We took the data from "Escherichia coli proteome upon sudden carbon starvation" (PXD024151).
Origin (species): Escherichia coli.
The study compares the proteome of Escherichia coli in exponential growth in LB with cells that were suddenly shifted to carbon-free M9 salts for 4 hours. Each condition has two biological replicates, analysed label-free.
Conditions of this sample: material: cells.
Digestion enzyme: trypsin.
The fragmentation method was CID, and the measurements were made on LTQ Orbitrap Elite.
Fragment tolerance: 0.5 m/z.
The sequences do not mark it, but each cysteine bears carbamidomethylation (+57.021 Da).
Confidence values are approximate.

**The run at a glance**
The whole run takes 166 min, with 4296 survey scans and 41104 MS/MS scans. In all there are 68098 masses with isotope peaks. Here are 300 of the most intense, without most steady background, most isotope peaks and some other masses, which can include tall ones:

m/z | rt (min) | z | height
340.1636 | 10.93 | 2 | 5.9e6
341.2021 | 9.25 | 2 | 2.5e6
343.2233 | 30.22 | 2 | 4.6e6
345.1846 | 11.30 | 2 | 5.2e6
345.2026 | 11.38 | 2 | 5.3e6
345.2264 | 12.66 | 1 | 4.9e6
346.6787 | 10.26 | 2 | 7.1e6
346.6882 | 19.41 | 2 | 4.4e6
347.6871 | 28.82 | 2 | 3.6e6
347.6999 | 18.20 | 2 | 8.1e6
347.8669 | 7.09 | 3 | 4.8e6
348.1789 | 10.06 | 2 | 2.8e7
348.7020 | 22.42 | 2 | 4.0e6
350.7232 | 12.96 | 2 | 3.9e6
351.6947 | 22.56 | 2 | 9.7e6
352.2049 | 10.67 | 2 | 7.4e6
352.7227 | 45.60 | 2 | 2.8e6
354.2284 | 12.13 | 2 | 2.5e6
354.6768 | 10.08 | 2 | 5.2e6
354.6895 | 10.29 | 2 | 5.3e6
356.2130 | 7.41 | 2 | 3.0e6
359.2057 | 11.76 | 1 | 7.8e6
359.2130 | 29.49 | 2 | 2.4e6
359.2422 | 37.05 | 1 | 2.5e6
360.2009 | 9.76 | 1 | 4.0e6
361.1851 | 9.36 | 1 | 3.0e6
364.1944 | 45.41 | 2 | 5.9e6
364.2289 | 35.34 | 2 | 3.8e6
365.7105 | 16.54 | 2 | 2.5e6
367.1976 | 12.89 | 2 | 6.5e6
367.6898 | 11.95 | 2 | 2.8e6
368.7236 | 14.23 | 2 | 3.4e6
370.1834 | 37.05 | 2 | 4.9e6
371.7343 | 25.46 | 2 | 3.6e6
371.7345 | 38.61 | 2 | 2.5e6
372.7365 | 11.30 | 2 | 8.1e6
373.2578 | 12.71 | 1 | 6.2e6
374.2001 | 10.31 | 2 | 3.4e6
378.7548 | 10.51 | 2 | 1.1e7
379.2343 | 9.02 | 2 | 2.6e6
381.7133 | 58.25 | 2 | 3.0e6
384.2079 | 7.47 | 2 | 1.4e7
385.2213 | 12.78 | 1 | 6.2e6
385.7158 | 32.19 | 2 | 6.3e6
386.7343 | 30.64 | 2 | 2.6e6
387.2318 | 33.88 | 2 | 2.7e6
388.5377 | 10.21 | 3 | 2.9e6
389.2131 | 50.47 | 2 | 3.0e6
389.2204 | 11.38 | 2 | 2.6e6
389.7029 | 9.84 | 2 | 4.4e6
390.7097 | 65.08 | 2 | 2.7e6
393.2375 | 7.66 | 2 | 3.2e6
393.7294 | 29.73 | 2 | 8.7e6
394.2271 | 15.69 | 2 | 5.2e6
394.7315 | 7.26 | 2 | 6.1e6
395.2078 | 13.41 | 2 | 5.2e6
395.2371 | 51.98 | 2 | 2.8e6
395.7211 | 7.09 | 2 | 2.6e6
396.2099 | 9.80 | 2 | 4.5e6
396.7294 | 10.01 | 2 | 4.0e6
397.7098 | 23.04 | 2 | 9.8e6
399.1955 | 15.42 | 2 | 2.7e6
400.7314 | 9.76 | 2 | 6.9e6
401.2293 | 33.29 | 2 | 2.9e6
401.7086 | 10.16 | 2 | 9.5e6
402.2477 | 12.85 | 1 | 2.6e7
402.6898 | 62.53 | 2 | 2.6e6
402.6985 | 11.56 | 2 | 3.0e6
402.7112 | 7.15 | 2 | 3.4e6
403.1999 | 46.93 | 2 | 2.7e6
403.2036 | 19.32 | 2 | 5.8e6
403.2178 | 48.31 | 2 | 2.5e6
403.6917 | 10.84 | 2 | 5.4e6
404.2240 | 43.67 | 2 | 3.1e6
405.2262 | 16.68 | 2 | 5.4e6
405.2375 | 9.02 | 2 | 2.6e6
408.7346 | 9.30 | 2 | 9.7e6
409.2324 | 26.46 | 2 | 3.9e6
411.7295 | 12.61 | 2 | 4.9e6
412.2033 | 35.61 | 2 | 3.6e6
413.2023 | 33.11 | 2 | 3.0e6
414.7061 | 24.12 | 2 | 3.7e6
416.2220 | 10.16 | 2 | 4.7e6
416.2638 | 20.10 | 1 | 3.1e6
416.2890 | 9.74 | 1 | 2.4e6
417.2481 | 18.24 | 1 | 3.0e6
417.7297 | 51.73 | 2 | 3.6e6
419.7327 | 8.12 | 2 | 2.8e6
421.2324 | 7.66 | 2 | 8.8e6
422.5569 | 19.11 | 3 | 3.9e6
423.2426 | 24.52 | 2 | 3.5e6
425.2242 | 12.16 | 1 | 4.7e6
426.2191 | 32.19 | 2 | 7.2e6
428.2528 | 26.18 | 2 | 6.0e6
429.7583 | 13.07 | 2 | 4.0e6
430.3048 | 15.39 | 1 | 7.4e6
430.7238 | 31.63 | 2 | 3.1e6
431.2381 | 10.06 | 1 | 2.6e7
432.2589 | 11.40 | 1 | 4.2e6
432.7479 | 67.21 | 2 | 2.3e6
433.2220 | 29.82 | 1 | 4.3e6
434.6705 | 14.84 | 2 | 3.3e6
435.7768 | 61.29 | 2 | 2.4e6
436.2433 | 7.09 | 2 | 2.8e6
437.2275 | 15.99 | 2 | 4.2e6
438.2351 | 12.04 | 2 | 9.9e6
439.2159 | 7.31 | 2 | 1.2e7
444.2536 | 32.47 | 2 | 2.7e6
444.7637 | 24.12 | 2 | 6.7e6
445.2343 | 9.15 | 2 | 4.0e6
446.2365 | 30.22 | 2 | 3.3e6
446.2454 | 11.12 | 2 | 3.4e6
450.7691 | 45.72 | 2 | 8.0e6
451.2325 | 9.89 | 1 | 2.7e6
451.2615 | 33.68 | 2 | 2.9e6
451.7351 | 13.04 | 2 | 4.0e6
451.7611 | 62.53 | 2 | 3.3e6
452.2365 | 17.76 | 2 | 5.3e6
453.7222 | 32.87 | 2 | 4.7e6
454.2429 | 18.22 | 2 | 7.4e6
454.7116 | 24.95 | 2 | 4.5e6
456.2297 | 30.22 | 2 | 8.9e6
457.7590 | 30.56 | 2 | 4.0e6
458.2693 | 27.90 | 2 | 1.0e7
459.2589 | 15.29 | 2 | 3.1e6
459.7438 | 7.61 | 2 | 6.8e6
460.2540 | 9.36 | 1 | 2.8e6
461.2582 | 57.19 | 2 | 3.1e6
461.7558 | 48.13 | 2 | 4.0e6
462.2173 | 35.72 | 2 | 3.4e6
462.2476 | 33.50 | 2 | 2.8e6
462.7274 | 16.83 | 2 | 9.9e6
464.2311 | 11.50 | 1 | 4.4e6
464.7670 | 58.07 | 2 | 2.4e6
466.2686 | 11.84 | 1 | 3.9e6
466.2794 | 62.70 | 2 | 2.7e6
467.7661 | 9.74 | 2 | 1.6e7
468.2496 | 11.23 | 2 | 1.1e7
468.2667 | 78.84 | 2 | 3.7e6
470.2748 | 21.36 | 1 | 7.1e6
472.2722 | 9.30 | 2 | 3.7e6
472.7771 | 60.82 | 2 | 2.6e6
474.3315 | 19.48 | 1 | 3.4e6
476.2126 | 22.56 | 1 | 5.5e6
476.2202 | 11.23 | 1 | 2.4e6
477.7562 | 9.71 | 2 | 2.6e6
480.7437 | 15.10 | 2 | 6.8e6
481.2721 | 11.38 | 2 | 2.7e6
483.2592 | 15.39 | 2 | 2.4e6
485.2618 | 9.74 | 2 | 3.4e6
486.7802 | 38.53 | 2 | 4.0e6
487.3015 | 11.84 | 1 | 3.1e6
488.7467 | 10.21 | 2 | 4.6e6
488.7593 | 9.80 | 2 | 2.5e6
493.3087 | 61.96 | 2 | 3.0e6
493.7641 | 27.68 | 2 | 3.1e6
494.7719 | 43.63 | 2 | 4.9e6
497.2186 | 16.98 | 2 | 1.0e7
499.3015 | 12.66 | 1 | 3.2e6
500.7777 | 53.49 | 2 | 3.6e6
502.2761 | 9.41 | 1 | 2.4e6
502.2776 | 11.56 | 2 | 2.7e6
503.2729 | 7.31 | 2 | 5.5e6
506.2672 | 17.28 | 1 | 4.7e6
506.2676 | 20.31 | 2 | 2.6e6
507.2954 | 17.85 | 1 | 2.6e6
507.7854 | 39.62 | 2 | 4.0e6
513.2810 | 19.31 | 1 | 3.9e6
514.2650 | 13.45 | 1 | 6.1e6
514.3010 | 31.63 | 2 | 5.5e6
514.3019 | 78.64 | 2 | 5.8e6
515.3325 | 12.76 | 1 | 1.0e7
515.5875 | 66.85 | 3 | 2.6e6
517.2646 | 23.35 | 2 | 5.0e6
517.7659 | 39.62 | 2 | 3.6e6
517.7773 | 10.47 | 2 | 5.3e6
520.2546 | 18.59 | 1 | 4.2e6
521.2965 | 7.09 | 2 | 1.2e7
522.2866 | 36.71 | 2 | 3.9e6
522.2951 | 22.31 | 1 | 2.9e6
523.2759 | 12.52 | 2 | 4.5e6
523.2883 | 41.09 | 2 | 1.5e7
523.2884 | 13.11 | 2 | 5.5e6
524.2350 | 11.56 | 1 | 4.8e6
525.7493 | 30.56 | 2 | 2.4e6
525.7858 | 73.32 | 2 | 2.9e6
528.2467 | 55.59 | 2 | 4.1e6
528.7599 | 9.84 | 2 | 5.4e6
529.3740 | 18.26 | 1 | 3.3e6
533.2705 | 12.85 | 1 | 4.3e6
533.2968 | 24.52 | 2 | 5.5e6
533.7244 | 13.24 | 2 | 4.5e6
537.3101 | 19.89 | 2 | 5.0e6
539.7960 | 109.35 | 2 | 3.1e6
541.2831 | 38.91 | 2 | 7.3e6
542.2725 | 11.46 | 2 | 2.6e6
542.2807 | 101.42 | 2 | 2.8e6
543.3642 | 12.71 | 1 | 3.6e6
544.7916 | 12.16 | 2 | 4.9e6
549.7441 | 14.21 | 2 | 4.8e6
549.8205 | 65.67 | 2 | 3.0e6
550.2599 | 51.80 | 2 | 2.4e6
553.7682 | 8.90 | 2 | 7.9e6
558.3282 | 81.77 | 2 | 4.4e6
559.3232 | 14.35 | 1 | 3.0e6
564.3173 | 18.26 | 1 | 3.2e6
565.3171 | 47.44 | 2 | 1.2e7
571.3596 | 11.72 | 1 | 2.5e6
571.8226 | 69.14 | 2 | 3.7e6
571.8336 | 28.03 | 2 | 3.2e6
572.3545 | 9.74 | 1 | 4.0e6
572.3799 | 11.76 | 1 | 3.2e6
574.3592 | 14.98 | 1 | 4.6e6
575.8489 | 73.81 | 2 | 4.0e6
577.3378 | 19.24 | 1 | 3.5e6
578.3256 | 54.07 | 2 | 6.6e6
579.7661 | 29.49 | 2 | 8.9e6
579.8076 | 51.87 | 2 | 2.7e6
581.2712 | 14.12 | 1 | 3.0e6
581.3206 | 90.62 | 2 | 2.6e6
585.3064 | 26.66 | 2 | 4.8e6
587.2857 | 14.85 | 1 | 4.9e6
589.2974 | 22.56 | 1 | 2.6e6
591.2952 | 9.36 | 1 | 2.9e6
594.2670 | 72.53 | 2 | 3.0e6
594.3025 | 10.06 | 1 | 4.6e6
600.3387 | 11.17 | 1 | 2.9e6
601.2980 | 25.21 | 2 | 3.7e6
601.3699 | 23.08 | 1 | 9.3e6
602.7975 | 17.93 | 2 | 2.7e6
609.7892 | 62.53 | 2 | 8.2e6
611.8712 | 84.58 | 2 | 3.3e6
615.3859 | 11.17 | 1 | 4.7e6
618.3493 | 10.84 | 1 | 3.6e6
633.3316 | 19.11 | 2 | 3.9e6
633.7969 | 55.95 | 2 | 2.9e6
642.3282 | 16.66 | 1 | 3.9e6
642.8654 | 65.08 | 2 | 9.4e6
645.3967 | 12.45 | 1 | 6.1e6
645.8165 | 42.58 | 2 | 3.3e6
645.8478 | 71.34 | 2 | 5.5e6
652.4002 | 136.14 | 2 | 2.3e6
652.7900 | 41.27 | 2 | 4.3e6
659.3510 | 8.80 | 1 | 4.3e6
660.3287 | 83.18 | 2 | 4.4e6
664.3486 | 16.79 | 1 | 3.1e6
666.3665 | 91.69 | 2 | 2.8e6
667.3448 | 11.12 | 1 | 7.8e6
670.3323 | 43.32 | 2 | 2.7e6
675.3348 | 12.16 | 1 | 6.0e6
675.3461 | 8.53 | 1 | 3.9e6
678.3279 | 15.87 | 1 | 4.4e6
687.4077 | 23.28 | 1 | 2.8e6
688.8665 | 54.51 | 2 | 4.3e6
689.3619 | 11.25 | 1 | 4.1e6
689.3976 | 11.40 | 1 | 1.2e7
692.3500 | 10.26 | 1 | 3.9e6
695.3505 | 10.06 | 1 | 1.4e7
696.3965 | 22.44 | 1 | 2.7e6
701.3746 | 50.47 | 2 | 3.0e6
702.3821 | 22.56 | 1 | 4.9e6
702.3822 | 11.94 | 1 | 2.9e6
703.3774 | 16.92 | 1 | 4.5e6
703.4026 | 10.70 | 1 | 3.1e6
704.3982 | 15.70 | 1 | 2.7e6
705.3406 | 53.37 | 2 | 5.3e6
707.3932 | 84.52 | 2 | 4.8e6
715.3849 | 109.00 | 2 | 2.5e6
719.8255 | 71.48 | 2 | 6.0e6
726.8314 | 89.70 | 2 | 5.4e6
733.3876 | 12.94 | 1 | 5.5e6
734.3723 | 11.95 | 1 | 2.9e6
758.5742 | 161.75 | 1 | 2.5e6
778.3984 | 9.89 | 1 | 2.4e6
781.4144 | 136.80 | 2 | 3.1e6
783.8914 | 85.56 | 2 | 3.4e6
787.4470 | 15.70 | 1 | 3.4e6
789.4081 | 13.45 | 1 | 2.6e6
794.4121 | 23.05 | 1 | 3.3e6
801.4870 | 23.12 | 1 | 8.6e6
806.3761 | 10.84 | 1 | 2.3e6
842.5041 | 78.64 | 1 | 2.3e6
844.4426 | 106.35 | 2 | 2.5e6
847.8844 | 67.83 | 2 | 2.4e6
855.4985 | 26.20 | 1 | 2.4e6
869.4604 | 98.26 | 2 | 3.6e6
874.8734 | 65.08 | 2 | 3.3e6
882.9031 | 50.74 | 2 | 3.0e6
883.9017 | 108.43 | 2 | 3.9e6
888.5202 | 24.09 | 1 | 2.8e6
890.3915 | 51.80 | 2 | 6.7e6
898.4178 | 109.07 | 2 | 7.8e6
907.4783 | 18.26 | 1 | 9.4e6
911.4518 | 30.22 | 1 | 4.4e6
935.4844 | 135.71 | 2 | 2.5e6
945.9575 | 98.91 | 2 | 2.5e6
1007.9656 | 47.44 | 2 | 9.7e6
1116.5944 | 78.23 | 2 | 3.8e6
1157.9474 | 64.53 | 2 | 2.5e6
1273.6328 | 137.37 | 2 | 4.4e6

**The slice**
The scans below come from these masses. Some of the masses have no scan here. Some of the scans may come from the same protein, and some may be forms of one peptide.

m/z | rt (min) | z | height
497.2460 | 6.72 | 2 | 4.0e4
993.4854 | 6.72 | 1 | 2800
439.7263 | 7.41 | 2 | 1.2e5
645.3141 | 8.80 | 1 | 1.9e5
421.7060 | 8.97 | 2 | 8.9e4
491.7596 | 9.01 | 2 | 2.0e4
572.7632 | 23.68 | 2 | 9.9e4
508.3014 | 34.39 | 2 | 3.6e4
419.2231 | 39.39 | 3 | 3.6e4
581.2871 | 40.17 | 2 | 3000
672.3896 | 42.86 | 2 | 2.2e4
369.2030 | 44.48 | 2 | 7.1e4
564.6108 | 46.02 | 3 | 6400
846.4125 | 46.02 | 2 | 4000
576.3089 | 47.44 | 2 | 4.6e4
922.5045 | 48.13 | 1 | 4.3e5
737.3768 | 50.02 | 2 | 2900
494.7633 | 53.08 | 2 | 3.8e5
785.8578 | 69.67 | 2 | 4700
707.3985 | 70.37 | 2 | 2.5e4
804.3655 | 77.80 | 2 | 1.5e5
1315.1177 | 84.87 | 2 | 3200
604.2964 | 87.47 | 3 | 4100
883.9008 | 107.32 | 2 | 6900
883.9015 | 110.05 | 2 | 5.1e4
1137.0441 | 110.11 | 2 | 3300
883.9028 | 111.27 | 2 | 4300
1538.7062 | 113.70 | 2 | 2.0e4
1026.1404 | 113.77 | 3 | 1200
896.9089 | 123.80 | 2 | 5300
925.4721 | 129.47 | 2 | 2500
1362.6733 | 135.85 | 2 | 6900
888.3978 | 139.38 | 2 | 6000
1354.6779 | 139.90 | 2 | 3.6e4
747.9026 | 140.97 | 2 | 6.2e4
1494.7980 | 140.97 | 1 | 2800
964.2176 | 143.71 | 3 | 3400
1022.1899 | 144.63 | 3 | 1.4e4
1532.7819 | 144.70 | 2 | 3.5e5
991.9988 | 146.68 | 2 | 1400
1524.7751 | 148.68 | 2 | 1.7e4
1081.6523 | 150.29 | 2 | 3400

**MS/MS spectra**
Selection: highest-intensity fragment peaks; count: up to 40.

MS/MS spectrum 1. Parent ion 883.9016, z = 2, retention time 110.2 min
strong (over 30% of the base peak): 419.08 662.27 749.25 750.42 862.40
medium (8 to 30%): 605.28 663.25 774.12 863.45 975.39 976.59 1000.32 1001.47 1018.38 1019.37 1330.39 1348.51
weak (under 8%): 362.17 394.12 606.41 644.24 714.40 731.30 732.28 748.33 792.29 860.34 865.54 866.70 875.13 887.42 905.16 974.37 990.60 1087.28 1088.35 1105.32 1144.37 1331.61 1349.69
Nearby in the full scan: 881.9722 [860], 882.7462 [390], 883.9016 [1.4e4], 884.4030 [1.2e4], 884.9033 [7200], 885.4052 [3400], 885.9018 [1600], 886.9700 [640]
Possible identities:
- NVNMM(+15.99)EVAIDEACVR | 45%
- NVNM(+15.99)MEVAIDEACVR | 10%
- another sequence or form | 45%
Localization is not certain.
What each peak is for the leading candidate: {"731.30": "y6-H2O", "732.28": "y6-NH3", "749.25": "y6", "750.42": "y6 13C", "862.40": "y7", "863.45": "y7 13C", "887.42": "b8-H2O", "905.16": "b8", "1000.32": "b9-H2O", "1018.38": "b9", "1019.37": "b9 13C", "1144.37": "y10-NH3"}

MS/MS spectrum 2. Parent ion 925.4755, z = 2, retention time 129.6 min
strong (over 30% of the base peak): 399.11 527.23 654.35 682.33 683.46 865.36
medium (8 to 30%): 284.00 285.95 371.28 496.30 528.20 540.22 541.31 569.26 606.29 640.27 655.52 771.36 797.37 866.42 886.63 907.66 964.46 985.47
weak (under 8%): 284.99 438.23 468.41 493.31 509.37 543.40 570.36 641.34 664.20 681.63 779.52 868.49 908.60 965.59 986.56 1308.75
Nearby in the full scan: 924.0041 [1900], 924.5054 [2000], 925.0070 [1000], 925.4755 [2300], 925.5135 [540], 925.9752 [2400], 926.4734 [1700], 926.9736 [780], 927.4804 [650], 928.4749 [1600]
Possible identities:
- MAQLVTELVPTM(+15.99)DMVR | 30%
- MAQLVTELVPTMDM(+15.99)VR | 25%
- another sequence or form | 45%
Localization is not certain.
What each peak is for the leading candidate: {"543.40": "b5", "654.35": "y11^2+", "865.36": "y7", "866.42": "y7 13C", "868.49": "b8-H2O", "886.63": "b8", "964.46": "y8", "965.59": "y8 13C", "985.47": "b9", "986.56": "b9 13C"}

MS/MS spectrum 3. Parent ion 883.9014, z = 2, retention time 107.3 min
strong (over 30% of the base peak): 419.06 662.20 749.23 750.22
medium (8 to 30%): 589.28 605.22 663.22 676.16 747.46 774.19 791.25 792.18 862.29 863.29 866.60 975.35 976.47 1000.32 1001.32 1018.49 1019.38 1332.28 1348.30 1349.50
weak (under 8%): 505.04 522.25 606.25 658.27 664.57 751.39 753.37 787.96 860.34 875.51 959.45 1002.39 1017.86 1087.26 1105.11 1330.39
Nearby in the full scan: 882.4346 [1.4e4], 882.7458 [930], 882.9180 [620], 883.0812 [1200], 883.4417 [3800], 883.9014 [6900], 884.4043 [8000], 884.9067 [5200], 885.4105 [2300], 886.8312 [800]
Possible identities:
- NVNMM(+15.99)EVAIDEACVR | 65%
- NVNM(+15.99)MEVAIDEACVR | 20%
Localization is not certain.
What each peak is for the leading candidate: {"505.04": "y4", "589.28": "b5-NH3", "749.23": "y6", "750.22": "y6 13C", "862.29": "y7", "863.29": "y7 13C", "1000.32": "b9-H2O", "1001.32": "b9-H2O 13C", "1018.49": "b9", "1019.38": "b9 13C"}

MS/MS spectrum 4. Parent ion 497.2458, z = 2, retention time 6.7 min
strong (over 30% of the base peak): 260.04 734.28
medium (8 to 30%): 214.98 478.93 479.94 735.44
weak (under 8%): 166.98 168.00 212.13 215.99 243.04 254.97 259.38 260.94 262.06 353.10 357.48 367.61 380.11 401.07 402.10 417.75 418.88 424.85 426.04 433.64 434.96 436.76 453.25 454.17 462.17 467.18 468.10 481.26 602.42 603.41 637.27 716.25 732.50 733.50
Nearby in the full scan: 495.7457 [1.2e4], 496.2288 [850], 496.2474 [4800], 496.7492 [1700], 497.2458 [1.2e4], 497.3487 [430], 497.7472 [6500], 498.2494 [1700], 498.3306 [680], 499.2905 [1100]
Possible identities:
- MKPSSSNSR | 90%
What each peak is: {"243.04": "b2-NH3", "260.04": "b2", "637.27": "y6", "716.25": "y7-H2O", "734.28": "y7", "735.44": "y7 13C"}

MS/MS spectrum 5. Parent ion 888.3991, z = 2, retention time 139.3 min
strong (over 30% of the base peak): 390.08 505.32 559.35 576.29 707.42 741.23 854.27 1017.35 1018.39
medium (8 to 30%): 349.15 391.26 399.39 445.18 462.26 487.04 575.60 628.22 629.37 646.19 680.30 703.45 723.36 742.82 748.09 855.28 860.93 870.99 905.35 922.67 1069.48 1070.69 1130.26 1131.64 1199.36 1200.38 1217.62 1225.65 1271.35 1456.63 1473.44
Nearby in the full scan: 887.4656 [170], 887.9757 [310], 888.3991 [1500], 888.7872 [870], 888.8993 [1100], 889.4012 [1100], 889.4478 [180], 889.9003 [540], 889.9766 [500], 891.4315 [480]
Possible identities:
- (-17.03)-QVSFNSIYM(+15.99)MADSGAR | 95%
What each peak is: {"390.08": "y4", "391.26": "y4 13C", "445.18": "b4", "487.04": "y5-H2O", "505.32": "y5", "559.35": "b5", "576.29": "y6", "628.22": "b6-H2O", "629.37": "b6-NH3", "646.19": "b6", "707.42": "y7", "741.23": "b7-H2O", "854.27": "y8", "855.28": "y8 13C", "905.35": "b8-NH3", "1017.35": "y9", "1018.39": "y9 13C", "1069.48": "b9", "1130.26": "y10", "1199.36": "y11-H2O", "1200.38": "b10", "1217.62": "y11", "1271.35": "b11", "1456.63": "b13-NH3", "1473.44": "b13"}

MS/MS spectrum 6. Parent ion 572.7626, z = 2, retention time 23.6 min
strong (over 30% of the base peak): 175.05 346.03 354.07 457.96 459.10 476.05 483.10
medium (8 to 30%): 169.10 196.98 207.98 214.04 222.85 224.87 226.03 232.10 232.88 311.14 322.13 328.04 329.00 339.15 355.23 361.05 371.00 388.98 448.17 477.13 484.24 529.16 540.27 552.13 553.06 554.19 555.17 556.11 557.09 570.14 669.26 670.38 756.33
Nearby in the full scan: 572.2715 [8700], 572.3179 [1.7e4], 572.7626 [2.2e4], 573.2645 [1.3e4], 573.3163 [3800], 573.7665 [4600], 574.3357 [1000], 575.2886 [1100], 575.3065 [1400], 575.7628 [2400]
Possible identities:
- (-17.03)-QNYSVSHNGR | 99%
What each peak is: {"175.05": "y1", "207.98": "b2-H2O", "214.04": "y2-H2O", "232.10": "y2", "328.04": "y3-H2O", "329.00": "y3-NH3", "346.03": "y3", "361.05": "a3", "371.00": "b3-H2O", "388.98": "b3", "448.17": "a4 or b8-H2O^2+", "457.96": "b4-H2O", "459.10": "b4-H2O 13C", "476.05": "b4", "477.13": "b4 13C", "483.10": "y4", "484.24": "y4 13C", "552.13": "y5-H2O", "557.09": "b5-H2O", "570.14": "y5", "669.26": "y6", "670.38": "y6 13C", "756.33": "y7"}

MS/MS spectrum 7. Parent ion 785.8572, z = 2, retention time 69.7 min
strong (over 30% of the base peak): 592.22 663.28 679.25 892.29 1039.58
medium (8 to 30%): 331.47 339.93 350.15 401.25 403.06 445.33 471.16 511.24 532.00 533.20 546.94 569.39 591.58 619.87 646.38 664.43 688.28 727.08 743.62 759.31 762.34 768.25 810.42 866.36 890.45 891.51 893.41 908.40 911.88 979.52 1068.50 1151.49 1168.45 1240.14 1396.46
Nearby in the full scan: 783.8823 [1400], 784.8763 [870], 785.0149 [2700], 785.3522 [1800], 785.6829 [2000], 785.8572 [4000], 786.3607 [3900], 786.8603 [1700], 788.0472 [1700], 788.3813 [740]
Possible identities:
- MAAEEFTQAM(+15.99)NGVR | 99%
What each peak is: {"403.06": "b4", "445.33": "y4", "532.00": "b5", "592.22": "y5", "663.28": "y6", "664.43": "y6 13C", "679.25": "b6", "762.34": "b7-H2O", "890.45": "b8-H2O", "892.29": "y8", "893.41": "y8 13C", "908.40": "b8", "979.52": "b9", "1039.58": "y9", "1151.49": "y10-NH3", "1168.45": "y10", "1396.46": "b13"}

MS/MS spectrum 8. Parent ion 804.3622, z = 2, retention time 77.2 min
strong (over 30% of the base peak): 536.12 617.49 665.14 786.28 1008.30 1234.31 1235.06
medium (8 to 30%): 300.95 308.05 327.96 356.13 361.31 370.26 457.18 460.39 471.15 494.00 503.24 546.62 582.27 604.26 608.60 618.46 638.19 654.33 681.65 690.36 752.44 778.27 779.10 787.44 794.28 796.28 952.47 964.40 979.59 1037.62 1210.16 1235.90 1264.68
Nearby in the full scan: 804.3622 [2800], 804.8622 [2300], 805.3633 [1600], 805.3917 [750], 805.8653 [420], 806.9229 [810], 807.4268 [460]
Possible identities:
- EIMPETEIENCSR | 99%
What each peak is: {"356.13": "b3-H2O", "471.15": "b4", "536.12": "y4", "582.27": "b5-H2O", "617.49": "y10^2+", "665.14": "y5", "778.27": "y6", "1008.30": "y8", "1234.31": "y10"}

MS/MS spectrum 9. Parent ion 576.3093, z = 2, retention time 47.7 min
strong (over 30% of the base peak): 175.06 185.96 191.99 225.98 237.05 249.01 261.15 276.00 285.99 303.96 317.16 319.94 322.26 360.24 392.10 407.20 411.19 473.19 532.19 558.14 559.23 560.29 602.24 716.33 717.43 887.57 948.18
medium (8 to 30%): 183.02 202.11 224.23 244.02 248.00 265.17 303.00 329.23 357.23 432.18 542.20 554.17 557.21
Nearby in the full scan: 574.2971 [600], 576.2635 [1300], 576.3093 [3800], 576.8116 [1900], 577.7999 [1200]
Possible identities:
- YTGIDEIGRK | 99%
What each peak is: {"237.05": "a2", "265.17": "b2", "303.00": "y2", "322.26": "b3", "360.24": "y3", "473.19": "y4", "602.24": "y5", "717.43": "y6", "887.57": "y8"}

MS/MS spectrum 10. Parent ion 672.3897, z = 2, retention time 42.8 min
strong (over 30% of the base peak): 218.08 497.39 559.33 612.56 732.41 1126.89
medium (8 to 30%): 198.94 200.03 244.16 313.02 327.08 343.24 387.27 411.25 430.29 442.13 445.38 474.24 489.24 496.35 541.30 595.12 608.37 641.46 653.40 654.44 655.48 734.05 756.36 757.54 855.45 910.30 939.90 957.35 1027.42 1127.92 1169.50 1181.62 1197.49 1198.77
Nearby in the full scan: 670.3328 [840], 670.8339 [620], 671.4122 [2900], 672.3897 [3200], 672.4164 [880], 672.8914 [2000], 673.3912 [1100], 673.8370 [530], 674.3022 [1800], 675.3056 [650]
Possible identities:
- RAVAVDSGVTAVAK | 99%
What each peak is: {"200.03": "a2 or y2-H2O", "218.08": "y2", "327.08": "b3", "489.24": "y5", "497.39": "b5", "595.12": "b6-NH3", "612.56": "b6", "732.41": "y8", "756.36": "b8", "855.45": "b9", "1027.42": "b11", "1197.49": "b13"}

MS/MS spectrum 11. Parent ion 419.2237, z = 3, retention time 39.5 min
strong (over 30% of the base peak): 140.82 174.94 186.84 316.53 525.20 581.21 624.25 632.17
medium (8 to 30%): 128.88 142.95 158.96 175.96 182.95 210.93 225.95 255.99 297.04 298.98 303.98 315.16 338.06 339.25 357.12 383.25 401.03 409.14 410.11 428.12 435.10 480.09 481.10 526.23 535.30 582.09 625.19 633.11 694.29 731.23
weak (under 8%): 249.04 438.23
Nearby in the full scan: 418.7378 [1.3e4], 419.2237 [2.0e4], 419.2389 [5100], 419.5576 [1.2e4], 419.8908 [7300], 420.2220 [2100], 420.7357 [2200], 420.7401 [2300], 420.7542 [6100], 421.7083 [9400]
Possible identities:
- ADKPLVGT(-18.01)GMER | 85%
- another sequence or form | 15%
What each peak is: {"158.96": "a2", "174.94": "y1", "186.84": "b2", "297.04": "b3-H2O", "303.98": "y2", "315.16": "b3", "316.53": "y6^2+", "357.12": "y7-H2O^2+ or y10^3+", "435.10": "y3", "525.20": "b5", "526.23": "b5 13C", "535.30": "y10^2+", "624.25": "b6", "632.17": "y6", "633.11": "y6 13C", "731.23": "y7"}

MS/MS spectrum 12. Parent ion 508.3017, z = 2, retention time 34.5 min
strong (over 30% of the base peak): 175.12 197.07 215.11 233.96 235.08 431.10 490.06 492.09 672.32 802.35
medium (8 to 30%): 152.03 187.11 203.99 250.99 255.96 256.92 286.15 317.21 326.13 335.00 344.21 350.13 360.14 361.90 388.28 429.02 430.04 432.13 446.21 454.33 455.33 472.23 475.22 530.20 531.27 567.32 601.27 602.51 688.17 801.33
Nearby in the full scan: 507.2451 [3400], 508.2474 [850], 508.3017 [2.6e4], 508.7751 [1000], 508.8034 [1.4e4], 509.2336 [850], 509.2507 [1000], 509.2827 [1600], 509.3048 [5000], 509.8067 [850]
Possible identities:
- LTEAAVAGKR | 99%
What each peak is: {"175.12": "y1", "187.11": "a2", "197.07": "b2-H2O", "215.11": "b2", "326.13": "b3-H2O", "344.21": "b3", "360.14": "y3", "431.10": "y4", "432.13": "y4 13C", "530.20": "y5", "567.32": "b6-H2O", "601.27": "y6", "672.32": "y7", "801.33": "y8"}

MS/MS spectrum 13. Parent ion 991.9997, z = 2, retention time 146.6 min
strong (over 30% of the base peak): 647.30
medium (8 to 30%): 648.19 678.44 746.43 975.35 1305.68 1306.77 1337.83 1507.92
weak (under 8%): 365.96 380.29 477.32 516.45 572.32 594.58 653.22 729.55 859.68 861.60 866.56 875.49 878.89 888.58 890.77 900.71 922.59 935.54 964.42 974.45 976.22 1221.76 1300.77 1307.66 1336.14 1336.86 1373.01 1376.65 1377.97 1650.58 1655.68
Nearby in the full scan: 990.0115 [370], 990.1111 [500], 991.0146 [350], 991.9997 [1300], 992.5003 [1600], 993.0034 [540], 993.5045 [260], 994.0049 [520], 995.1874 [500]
Possible identities:
- LQSM(+15.99)MAPFSDLVPEVFR | 70%
- LQSMM(+15.99)APFSDLVPEVFR | 30%
Localization is not certain.
What each peak is for the leading candidate: {"647.30": "y5", "648.19": "y5 13C", "678.44": "b6", "729.55": "y6-NH3", "746.43": "y6", "859.68": "y7", "922.59": "b8", "935.54": "y16^2+", "974.45": "y8", "1305.68": "y11", "1336.86": "b12", "1376.65": "y12", "1507.92": "y13"}

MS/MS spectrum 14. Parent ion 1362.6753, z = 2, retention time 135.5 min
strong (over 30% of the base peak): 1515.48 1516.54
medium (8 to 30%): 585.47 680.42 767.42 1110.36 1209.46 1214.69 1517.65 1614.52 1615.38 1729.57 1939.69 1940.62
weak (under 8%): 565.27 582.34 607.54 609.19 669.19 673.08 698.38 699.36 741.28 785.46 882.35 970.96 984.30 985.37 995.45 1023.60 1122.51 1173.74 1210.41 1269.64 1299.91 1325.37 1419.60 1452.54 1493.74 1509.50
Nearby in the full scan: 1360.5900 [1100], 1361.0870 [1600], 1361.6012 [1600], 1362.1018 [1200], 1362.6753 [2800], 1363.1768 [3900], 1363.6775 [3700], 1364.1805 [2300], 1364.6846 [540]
Possible identities:
- ILASDVVSPLDVPGFDNSAM(+15.99)DGYAVR | 90%
What each peak is: {"565.27": "y5", "680.42": "b7-H2O or y6", "698.38": "b7", "767.42": "b8-H2O", "785.46": "b8", "882.35": "b9", "985.37": "y9", "995.45": "b10", "1110.36": "b11", "1209.46": "b12", "1210.41": "b12 13C", "1515.48": "y14", "1516.54": "y14 13C", "1614.52": "y15", "1615.38": "y15 13C", "1729.57": "y16", "1939.69": "y18", "1940.62": "y18 13C"}

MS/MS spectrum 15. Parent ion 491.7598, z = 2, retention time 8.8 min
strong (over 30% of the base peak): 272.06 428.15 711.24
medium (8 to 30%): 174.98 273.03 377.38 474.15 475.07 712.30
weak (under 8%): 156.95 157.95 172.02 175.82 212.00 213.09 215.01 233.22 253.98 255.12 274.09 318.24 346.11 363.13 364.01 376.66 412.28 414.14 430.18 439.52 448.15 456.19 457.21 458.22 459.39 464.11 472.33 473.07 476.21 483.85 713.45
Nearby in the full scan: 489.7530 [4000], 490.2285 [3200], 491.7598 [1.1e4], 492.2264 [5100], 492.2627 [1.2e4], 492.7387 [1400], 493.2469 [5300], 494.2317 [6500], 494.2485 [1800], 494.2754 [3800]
Possible identities:
- GQNAPKDPR | 80%
- another sequence or form | 20%
What each peak is: {"174.98": "y1", "253.98": "y2-H2O", "255.12": "y2-NH3", "272.06": "y2 or a3", "711.24": "b7", "712.30": "b7 13C"}

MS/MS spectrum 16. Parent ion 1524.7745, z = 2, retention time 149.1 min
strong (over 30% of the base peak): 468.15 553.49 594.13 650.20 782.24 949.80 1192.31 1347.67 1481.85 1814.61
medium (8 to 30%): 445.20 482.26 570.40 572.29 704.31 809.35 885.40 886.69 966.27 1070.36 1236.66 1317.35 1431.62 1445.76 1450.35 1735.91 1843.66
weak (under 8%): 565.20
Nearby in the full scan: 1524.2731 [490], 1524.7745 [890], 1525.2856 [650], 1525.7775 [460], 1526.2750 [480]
Possible identities: none found

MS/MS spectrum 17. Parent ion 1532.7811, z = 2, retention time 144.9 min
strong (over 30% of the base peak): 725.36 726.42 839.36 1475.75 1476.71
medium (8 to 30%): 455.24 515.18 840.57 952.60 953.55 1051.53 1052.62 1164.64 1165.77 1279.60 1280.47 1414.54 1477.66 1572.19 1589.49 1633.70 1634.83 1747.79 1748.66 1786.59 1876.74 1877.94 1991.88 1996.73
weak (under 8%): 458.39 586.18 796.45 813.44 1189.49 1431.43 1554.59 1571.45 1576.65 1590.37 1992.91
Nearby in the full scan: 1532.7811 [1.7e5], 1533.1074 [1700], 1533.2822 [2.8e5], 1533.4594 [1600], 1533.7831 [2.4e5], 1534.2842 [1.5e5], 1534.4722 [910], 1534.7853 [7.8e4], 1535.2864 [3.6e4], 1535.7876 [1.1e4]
Possible identities:
- INPIEDMPYDENGTPVDIVLNPLGVPSR | 99%
What each peak is: {"515.18": "y5", "725.36": "y7", "726.42": "y7 13C", "796.45": "b7-NH3", "813.44": "b7", "839.36": "y8", "952.60": "y9", "953.55": "y9 13C", "1051.53": "y10", "1052.62": "y10 13C", "1164.64": "y11", "1165.77": "y11 13C", "1279.60": "y12", "1280.47": "y12 13C", "1414.54": "b12-NH3", "1431.43": "b12", "1475.75": "y14", "1476.71": "y14 13C", "1571.45": "b14-H2O", "1576.65": "y15", "1589.49": "b14", "1590.37": "b14 13C", "1633.70": "y16", "1634.83": "y16 13C", "1747.79": "y17", "1748.66": "y17 13C", "1876.74": "y18", "1877.94": "y18 13C", "1991.88": "y19", "1992.91": "y19 13C", "1996.73": "b18-NH3"}

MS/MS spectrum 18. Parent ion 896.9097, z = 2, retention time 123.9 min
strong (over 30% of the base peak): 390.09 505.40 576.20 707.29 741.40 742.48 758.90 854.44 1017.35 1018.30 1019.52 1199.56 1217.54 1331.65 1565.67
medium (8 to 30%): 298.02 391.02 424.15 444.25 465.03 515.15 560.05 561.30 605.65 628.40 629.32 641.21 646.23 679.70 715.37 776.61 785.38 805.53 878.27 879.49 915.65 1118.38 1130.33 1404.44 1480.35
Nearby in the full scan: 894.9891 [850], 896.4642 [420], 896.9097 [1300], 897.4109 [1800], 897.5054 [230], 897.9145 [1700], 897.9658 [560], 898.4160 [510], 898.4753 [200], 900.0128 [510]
Compared with scan 5, this peptide measures about 17.02 Da heavier. Recurring here: that scan's y4, y5, y7, y8, y9, y10 and y11.
Possible identities:
- QVSFNSIYM(+15.99)MADSGAR | 98%
What each peak is: {"298.02": "b3-NH3", "390.09": "y4", "444.25": "b4-H2O", "505.40": "y5", "576.20": "y6 or b5", "646.23": "b6-NH3", "707.29": "y7", "776.61": "b7", "854.44": "y8", "1017.35": "y9", "1130.33": "y10", "1199.56": "b10-H2O", "1217.54": "y11", "1331.65": "y12", "1565.67": "y14"}

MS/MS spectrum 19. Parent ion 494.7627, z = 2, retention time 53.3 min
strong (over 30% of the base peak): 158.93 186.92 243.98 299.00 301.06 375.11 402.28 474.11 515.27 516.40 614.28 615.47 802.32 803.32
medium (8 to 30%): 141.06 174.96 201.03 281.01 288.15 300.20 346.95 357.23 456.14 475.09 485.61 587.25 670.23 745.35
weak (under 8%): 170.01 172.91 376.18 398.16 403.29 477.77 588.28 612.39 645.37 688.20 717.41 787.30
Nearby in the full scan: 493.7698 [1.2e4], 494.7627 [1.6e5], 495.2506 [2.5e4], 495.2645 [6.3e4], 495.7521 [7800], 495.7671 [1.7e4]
Possible identities:
- GEGMVLTGPK | 99%
What each peak is: {"158.93": "a2", "170.01": "b2-NH3", "186.92": "b2", "243.98": "b3", "301.06": "y3", "375.11": "b4", "376.18": "b4 13C", "402.28": "y4", "403.29": "y4 13C", "456.14": "b5-H2O", "474.11": "b5", "475.09": "b5 13C", "485.61": "prec-H2O^2+", "515.27": "y5", "516.40": "y5 13C", "587.25": "b6", "588.28": "b6 13C", "614.28": "y6", "615.47": "y6 13C", "670.23": "b7-H2O", "688.20": "b7", "745.35": "y7", "802.32": "y8", "803.32": "y8 13C"}

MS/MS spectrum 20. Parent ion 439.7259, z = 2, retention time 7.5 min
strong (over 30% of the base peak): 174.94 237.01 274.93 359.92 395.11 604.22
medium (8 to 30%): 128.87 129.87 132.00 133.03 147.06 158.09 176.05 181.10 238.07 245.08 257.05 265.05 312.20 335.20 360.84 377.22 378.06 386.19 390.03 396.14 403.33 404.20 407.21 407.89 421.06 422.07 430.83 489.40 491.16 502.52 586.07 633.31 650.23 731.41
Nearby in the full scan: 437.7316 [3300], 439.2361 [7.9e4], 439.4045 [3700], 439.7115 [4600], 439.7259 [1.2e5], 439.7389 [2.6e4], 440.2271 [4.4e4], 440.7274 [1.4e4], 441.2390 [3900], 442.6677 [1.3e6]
Possible identities:
- NCDTIKK | 90%
- NFDNIQK | 5%
More than one peptide fits the precursor and some of the fragments.
What each peak is for the leading candidate: {"147.06": "y1", "245.08": "y4^2+", "257.05": "b2-H2O or y2-H2O", "274.93": "b2", "390.03": "b3", "430.83": "prec-H2O^2+", "489.40": "y4", "491.16": "b4", "586.07": "b5-H2O", "604.22": "y5"}

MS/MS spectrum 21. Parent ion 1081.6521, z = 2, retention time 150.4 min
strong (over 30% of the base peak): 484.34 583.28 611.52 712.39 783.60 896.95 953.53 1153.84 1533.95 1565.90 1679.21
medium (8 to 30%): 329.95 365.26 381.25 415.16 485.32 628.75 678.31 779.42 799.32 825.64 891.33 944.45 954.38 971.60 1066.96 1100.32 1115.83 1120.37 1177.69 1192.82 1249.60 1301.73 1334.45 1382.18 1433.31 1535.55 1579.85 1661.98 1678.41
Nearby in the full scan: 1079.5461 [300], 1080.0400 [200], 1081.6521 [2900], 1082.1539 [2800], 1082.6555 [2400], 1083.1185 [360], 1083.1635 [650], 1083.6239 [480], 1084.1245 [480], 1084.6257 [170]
Possible identities:
- LTTAELPVIASLGIAEVPVIR | 99%
What each peak is: {"484.34": "y4", "485.32": "y4 13C", "583.28": "y5", "611.52": "b6-H2O", "712.39": "y6", "783.60": "y7", "825.64": "b8", "953.53": "y9", "954.38": "y9 13C", "1066.96": "y10", "1153.84": "y11", "1533.95": "y15", "1579.85": "b16", "1679.21": "b17"}

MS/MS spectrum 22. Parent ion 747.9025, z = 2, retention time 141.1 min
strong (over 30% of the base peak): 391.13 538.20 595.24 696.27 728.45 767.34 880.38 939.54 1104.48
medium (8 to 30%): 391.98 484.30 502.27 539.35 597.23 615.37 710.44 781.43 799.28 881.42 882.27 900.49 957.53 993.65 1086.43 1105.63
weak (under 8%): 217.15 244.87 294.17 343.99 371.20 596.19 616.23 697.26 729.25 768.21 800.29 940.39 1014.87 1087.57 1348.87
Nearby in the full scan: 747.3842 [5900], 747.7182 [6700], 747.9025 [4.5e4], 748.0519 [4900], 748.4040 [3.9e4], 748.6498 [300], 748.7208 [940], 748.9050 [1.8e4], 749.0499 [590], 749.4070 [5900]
Possible identities:
- DLDGTILATGFPFK | 99%
What each peak is: {"294.17": "y2", "343.99": "b3", "391.13": "y3", "391.98": "y3 13C", "484.30": "b5-H2O", "502.27": "b5", "538.20": "y4", "539.35": "y4 13C", "595.24": "y5", "596.19": "y5 13C", "597.23": "b6-H2O", "615.37": "b6", "616.23": "b6 13C", "696.27": "y6", "697.26": "y6 13C", "710.44": "b7-H2O", "728.45": "b7", "729.25": "b7 13C", "767.34": "y7", "768.21": "y7 13C", "781.43": "b8-H2O", "799.28": "b8", "800.29": "b8 13C", "880.38": "y8", "881.42": "y8 13C", "900.49": "b9", "939.54": "b10-H2O", "940.39": "b10-H2O 13C", "957.53": "b10", "993.65": "y9", "1086.43": "b11-H2O", "1087.57": "b11-H2O 13C", "1104.48": "b11", "1105.63": "b11 13C"}

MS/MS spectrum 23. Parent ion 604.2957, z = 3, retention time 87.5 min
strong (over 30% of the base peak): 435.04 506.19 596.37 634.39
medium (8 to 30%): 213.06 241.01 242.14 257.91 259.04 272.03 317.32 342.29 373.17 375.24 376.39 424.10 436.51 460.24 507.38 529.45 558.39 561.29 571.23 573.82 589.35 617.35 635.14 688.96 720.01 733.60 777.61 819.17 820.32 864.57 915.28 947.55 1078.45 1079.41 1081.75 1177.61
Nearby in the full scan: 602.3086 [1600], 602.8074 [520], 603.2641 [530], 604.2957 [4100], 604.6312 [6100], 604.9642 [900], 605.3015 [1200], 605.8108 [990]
Possible identities:
- SGLDSETEKMVQAYPR | 99%
What each peak is: {"272.03": "y2", "373.17": "b4", "435.04": "y3", "460.24": "b5", "506.19": "y4", "507.38": "y4 13C", "561.29": "y9^2+ or a6", "571.23": "b6-H2O", "589.35": "b6 or b11^2+", "617.35": "y5-NH3", "634.39": "y5", "688.96": "b13^2+", "720.01": "y12^2+", "733.60": "y6", "777.61": "y13^2+", "819.17": "b15^2+ or b8", "864.57": "y7", "947.55": "b9", "1078.45": "b10", "1079.41": "b10 13C", "1177.61": "b11"}

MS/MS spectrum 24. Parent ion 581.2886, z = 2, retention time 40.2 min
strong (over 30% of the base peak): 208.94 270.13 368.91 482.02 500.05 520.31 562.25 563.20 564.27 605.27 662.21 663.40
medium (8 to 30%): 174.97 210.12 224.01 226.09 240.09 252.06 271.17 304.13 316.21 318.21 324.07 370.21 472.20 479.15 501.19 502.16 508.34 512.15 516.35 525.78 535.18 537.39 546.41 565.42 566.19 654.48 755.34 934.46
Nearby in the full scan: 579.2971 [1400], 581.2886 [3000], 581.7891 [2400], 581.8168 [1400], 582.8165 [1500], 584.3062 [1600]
Possible identities:
- EGEALGPVM(+15.99)SR | 95%
What each peak is: {"174.97": "y1", "316.21": "b3", "368.91": "b4-H2O", "500.05": "b5", "501.19": "b5 13C", "508.34": "y4", "605.27": "y5", "662.21": "y6", "663.40": "y6 13C"}

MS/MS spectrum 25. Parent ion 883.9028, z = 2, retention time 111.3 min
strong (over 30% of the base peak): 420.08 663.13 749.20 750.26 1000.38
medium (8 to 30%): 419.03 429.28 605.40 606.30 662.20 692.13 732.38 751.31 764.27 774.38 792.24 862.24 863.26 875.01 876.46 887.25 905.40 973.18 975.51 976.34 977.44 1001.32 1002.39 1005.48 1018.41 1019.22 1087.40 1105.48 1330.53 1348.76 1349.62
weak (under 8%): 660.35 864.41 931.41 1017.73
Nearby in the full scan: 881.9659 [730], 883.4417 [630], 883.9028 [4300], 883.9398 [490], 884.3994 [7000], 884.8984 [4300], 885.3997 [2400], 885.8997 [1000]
Possible identities:
- NVNMM(+15.99)EVAIDEACVR | 40%
- NVNM(+15.99)MEVAIDEACVR | 15%
- another sequence or form | 45%
Localization is not certain.
What each peak is for the leading candidate: {"749.20": "y6", "862.24": "y7", "875.01": "prec-H2O^2+", "887.25": "b8-H2O", "905.40": "b8", "1000.38": "b9-H2O", "1001.32": "b9-H2O 13C", "1018.41": "b9", "1019.22": "b9 13C", "1105.48": "a10"}

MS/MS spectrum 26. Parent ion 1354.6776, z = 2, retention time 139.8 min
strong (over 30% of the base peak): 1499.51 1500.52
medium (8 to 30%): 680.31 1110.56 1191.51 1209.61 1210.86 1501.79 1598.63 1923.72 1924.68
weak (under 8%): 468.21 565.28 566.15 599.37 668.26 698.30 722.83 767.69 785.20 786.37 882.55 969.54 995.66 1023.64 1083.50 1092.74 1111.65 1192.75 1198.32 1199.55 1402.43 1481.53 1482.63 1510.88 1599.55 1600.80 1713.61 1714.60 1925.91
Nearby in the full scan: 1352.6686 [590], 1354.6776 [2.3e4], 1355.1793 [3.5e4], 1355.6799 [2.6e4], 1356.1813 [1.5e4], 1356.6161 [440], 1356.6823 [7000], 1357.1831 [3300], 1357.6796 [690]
Compared with scan 14, the neutral mass is about 16.00 Da lighter. Recurring here: scan 14's b7, b8, b10, b11, b12 and y5. Shifted by that mass: that scan's y9 to 969.54, y14 to 1499.51, y15 to 1598.63, y16 to 1713.61, y18 to 1923.72.
Possible identities:
- ILASDVVSPLDVPGFDNSAMDGYAVR | 99%
What each peak is: {"565.28": "y5", "599.37": "b6", "680.31": "y6 or b7-H2O", "698.30": "b7", "785.20": "b8", "969.54": "y9", "995.66": "b10", "1083.50": "y10", "1110.56": "b11", "1111.65": "b11 13C", "1191.51": "b12-H2O", "1198.32": "y11", "1209.61": "b12", "1402.43": "y13", "1481.53": "y14-H2O", "1499.51": "y14", "1500.52": "y14 13C", "1510.88": "b15", "1598.63": "y15", "1599.55": "y15 13C", "1713.61": "y16", "1714.60": "y16 13C", "1923.72": "y18", "1924.68": "y18 13C"}

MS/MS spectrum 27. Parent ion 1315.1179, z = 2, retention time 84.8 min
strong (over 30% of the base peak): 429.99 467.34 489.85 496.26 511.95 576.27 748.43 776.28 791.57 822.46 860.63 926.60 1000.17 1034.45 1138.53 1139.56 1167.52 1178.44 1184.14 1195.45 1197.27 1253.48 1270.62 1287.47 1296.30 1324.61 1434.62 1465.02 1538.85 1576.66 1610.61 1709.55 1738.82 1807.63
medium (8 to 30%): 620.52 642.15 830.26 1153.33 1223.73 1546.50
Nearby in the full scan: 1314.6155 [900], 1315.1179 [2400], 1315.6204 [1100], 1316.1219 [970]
Possible identities:
- NYETPDAVEASQKGSNDFVTNVDK with an M+1 precursor | 90%
What each peak is: {"576.27": "y5", "822.46": "y7", "1138.53": "y10", "1139.56": "y10 13C", "1184.14": "b22^2+", "1195.45": "y11", "1538.85": "y14", "1738.82": "y16"}

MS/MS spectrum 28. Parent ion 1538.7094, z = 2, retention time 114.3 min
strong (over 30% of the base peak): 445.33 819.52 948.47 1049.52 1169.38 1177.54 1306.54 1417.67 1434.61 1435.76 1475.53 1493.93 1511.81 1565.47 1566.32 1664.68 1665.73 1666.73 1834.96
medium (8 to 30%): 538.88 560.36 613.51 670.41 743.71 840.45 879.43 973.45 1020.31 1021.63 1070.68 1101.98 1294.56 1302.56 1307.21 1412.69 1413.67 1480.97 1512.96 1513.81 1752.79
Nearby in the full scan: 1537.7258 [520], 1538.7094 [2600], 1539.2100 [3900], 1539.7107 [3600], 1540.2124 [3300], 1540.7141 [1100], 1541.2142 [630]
Possible identities:
- IMTGAPVPEGCEAVVMQEQTEQMDNGVR | 90%
What each peak is: {"445.33": "y4", "560.36": "y5", "670.41": "b7", "819.52": "y7", "879.43": "b9-NH3", "948.47": "y8", "973.45": "y17-H2O^2+", "1049.52": "y9", "1177.54": "y10", "1302.56": "y23^2+", "1306.54": "y11", "1412.69": "b14", "1413.67": "b14 13C", "1417.67": "y12-NH3", "1434.61": "y12", "1435.76": "y12 13C", "1511.81": "b15", "1512.96": "b15 13C", "1565.47": "y13", "1566.32": "y13 13C", "1664.68": "y14", "1665.73": "y14 13C", "1752.79": "b17-H2O", "1834.96": "y16"}

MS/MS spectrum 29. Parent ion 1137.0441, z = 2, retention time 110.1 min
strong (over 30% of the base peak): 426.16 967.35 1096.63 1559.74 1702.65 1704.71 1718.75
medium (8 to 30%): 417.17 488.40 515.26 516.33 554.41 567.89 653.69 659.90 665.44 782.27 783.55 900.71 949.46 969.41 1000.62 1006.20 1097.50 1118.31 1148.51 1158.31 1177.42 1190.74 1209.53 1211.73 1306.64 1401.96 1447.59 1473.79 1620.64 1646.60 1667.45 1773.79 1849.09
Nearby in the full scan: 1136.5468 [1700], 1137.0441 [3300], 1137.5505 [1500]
Possible identities:
- ATIVN(+0.98)AGSSDFLEGEQVEYSR | 65%
- another sequence or form | 35%
What each peak is: {"554.41": "y4 or b6-NH3", "949.46": "y8-H2O", "967.35": "y8", "1096.63": "y9", "1097.50": "y9 13C", "1177.42": "b12", "1209.53": "y10", "1306.64": "b13", "1620.64": "b16", "1702.65": "y15", "1773.79": "y16", "1849.09": "b18"}

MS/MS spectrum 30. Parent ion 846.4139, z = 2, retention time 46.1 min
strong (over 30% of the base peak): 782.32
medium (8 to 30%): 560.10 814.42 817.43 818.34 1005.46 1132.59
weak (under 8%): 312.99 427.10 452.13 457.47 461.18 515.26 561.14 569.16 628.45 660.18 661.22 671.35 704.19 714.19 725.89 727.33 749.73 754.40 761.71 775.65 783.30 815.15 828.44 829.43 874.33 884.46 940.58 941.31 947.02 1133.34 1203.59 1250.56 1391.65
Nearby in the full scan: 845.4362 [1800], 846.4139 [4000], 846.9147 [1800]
Possible identities:
- DCVNAKGEGM(+15.99)VLTGPK | 90%
What each peak is: {"461.18": "a4", "515.26": "y5", "560.10": "b5", "660.18": "a6", "671.35": "b6-NH3", "727.33": "b7-H2O", "818.34": "y8", "874.33": "b8", "1132.59": "y11", "1203.59": "y12", "1391.65": "b13"}

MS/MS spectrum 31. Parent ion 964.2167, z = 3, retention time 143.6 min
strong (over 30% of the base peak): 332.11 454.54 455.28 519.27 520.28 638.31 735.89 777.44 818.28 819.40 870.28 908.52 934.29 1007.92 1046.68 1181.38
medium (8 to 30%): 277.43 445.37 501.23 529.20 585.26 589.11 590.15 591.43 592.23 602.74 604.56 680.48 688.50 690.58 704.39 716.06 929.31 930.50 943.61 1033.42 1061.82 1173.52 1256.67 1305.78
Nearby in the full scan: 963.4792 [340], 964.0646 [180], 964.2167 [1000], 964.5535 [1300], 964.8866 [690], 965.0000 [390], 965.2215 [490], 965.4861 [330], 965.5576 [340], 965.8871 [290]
Possible identities: none found

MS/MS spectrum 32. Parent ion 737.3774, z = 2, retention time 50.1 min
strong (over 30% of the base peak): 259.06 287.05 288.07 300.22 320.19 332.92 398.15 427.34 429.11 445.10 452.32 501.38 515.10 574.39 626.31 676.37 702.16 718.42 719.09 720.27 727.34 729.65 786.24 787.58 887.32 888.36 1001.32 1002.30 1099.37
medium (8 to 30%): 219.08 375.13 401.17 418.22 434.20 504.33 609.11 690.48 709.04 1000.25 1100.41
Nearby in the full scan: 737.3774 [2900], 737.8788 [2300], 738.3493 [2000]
Relative to scan 19, this peptide measures about 485.23 Da heavier. Moved by the same mass: scan 19's y3 to 786.24 (y7 here), y4 to 887.32 (y8 here), y5 to 1000.25 (y9 here).
Possible identities:
- GEGMVLTGPKEAER | 99%
What each peak is: {"375.13": "y3 or b4", "709.04": "y13^2+", "786.24": "y7", "887.32": "y8", "888.36": "y8 13C", "1000.25": "y9", "1099.37": "y10 or b11"}

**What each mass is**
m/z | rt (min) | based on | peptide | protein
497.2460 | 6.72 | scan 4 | MKPSSSNSR | yihI
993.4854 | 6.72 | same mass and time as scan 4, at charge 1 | MKPSSSNSR | yihI
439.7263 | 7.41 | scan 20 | NCDTIKK | yffB
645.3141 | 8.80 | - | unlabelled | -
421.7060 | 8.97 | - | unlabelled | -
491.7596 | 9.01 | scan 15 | GQNAPKDPR (uncertain) | yihI, if the peptide is right
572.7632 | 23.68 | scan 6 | (-17.03)-QNYSVSHNGR | cirA
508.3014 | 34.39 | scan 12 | LTEAAVAGKR | rpoC
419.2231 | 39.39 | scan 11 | ADKPLVGT(-18.01)GMER | rpoB
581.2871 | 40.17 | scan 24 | EGEALGPVM(+15.99)SR | yjjX
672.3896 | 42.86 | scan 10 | RAVAVDSGVTAVAK | rpoB
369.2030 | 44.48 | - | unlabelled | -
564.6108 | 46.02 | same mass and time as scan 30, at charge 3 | DCVNAKGEGM(+15.99)VLTGPK | rpoC
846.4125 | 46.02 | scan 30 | DCVNAKGEGM(+15.99)VLTGPK | rpoC
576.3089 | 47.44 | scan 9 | YTGIDEIGRK | yjjX
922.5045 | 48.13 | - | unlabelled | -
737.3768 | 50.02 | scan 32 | GEGMVLTGPKEAER | rpoC
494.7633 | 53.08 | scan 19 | GEGMVLTGPK | rpoC
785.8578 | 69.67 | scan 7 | MAAEEFTQAM(+15.99)NGVR | trmA
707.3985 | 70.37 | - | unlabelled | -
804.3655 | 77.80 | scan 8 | EIMPETEIENCSR | rssA
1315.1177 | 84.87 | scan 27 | NYETPDAVEASQKGSNDFVTNVDK with an M+1 precursor | suhB
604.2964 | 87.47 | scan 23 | SGLDSETEKMVQAYPR | trmA
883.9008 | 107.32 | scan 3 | NVNMM(+15.99)EVAIDEACVR (site uncertain) | phoU
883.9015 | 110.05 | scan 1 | NVNMM(+15.99)EVAIDEACVR (only a guess) | phoU, if the peptide is right
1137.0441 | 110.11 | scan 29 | ATIVN(+0.98)AGSSDFLEGEQVEYSR (uncertain) | rpoC, if the peptide is right
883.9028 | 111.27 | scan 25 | NVNMM(+15.99)EVAIDEACVR (only a guess) | phoU, if the peptide is right
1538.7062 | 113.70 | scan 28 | IMTGAPVPEGCEAVVMQEQTEQMDNGVR | moeA
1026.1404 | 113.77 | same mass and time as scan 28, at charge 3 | IMTGAPVPEGCEAVVMQEQTEQMDNGVR | moeA
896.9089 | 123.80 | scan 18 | QVSFNSIYM(+15.99)MADSGAR | rpoC
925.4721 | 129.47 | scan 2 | MAQLVTELVPTM(+15.99)DMVR (only a guess) | hemL, if the peptide is right
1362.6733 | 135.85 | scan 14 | ILASDVVSPLDVPGFDNSAM(+15.99)DGYAVR | moeA
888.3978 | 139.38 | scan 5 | (-17.03)-QVSFNSIYM(+15.99)MADSGAR | rpoC
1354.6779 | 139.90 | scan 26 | ILASDVVSPLDVPGFDNSAMDGYAVR | moeA
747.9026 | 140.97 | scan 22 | DLDGTILATGFPFK | suhB
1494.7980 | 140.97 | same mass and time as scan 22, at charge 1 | DLDGTILATGFPFK | suhB
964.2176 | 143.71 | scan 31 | unlabelled | -
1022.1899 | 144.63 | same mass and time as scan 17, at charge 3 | INPIEDMPYDENGTPVDIVLNPLGVPSR | rpoB
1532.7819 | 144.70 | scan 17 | INPIEDMPYDENGTPVDIVLNPLGVPSR | rpoB
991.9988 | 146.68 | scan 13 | LQSM(+15.99)MAPFSDLVPEVFR (site uncertain) | trmA
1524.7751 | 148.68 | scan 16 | unlabelled | -
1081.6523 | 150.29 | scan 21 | LTTAELPVIASLGIAEVPVIR | moeA

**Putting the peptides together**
- Scans 5, 12, 18, 19, 30 and 32: 5 peptides of DNA-directed RNA polymerase subunit beta' (rpoC, P0A8T8). These scans cover residues 516-535, 716-731 and 1332-1341 of its 1407 residues. Scan 29 may belong here too.
- Scans 7, 13 and 23: 3 peptides of tRNA/tmRNA (uracil-C(5))-methyltransferase (trmA, Q8X723). These scans cover residues 22-38, 265-278 and 303-318 of its 366 residues.
- Scans 9 and 24: 2 peptides of Inosine/xanthosine triphosphatase (yjjX, Q8XB14). These scans cover residues 116-136 of its 170 residues.
- Scans 10, 11 and 17: 3 peptides of DNA-directed RNA polymerase subunit beta (rpoB, P0A8V4). These scans cover residues 695-719 and 1079-1106 of its 1342 residues.
- Scans 14, 21, 26 and 28: 3 peptides of Molybdopterin molybdenumtransferase (moeA, P12281). These scans cover residues 39-64, 98-125 and 156-176 of its 411 residues.
- Scans 22 and 27: 2 peptides of Nus factor SuhB (suhB, P0ADG6). These scans cover residues 22-45 and 147-160 of its 267 residues.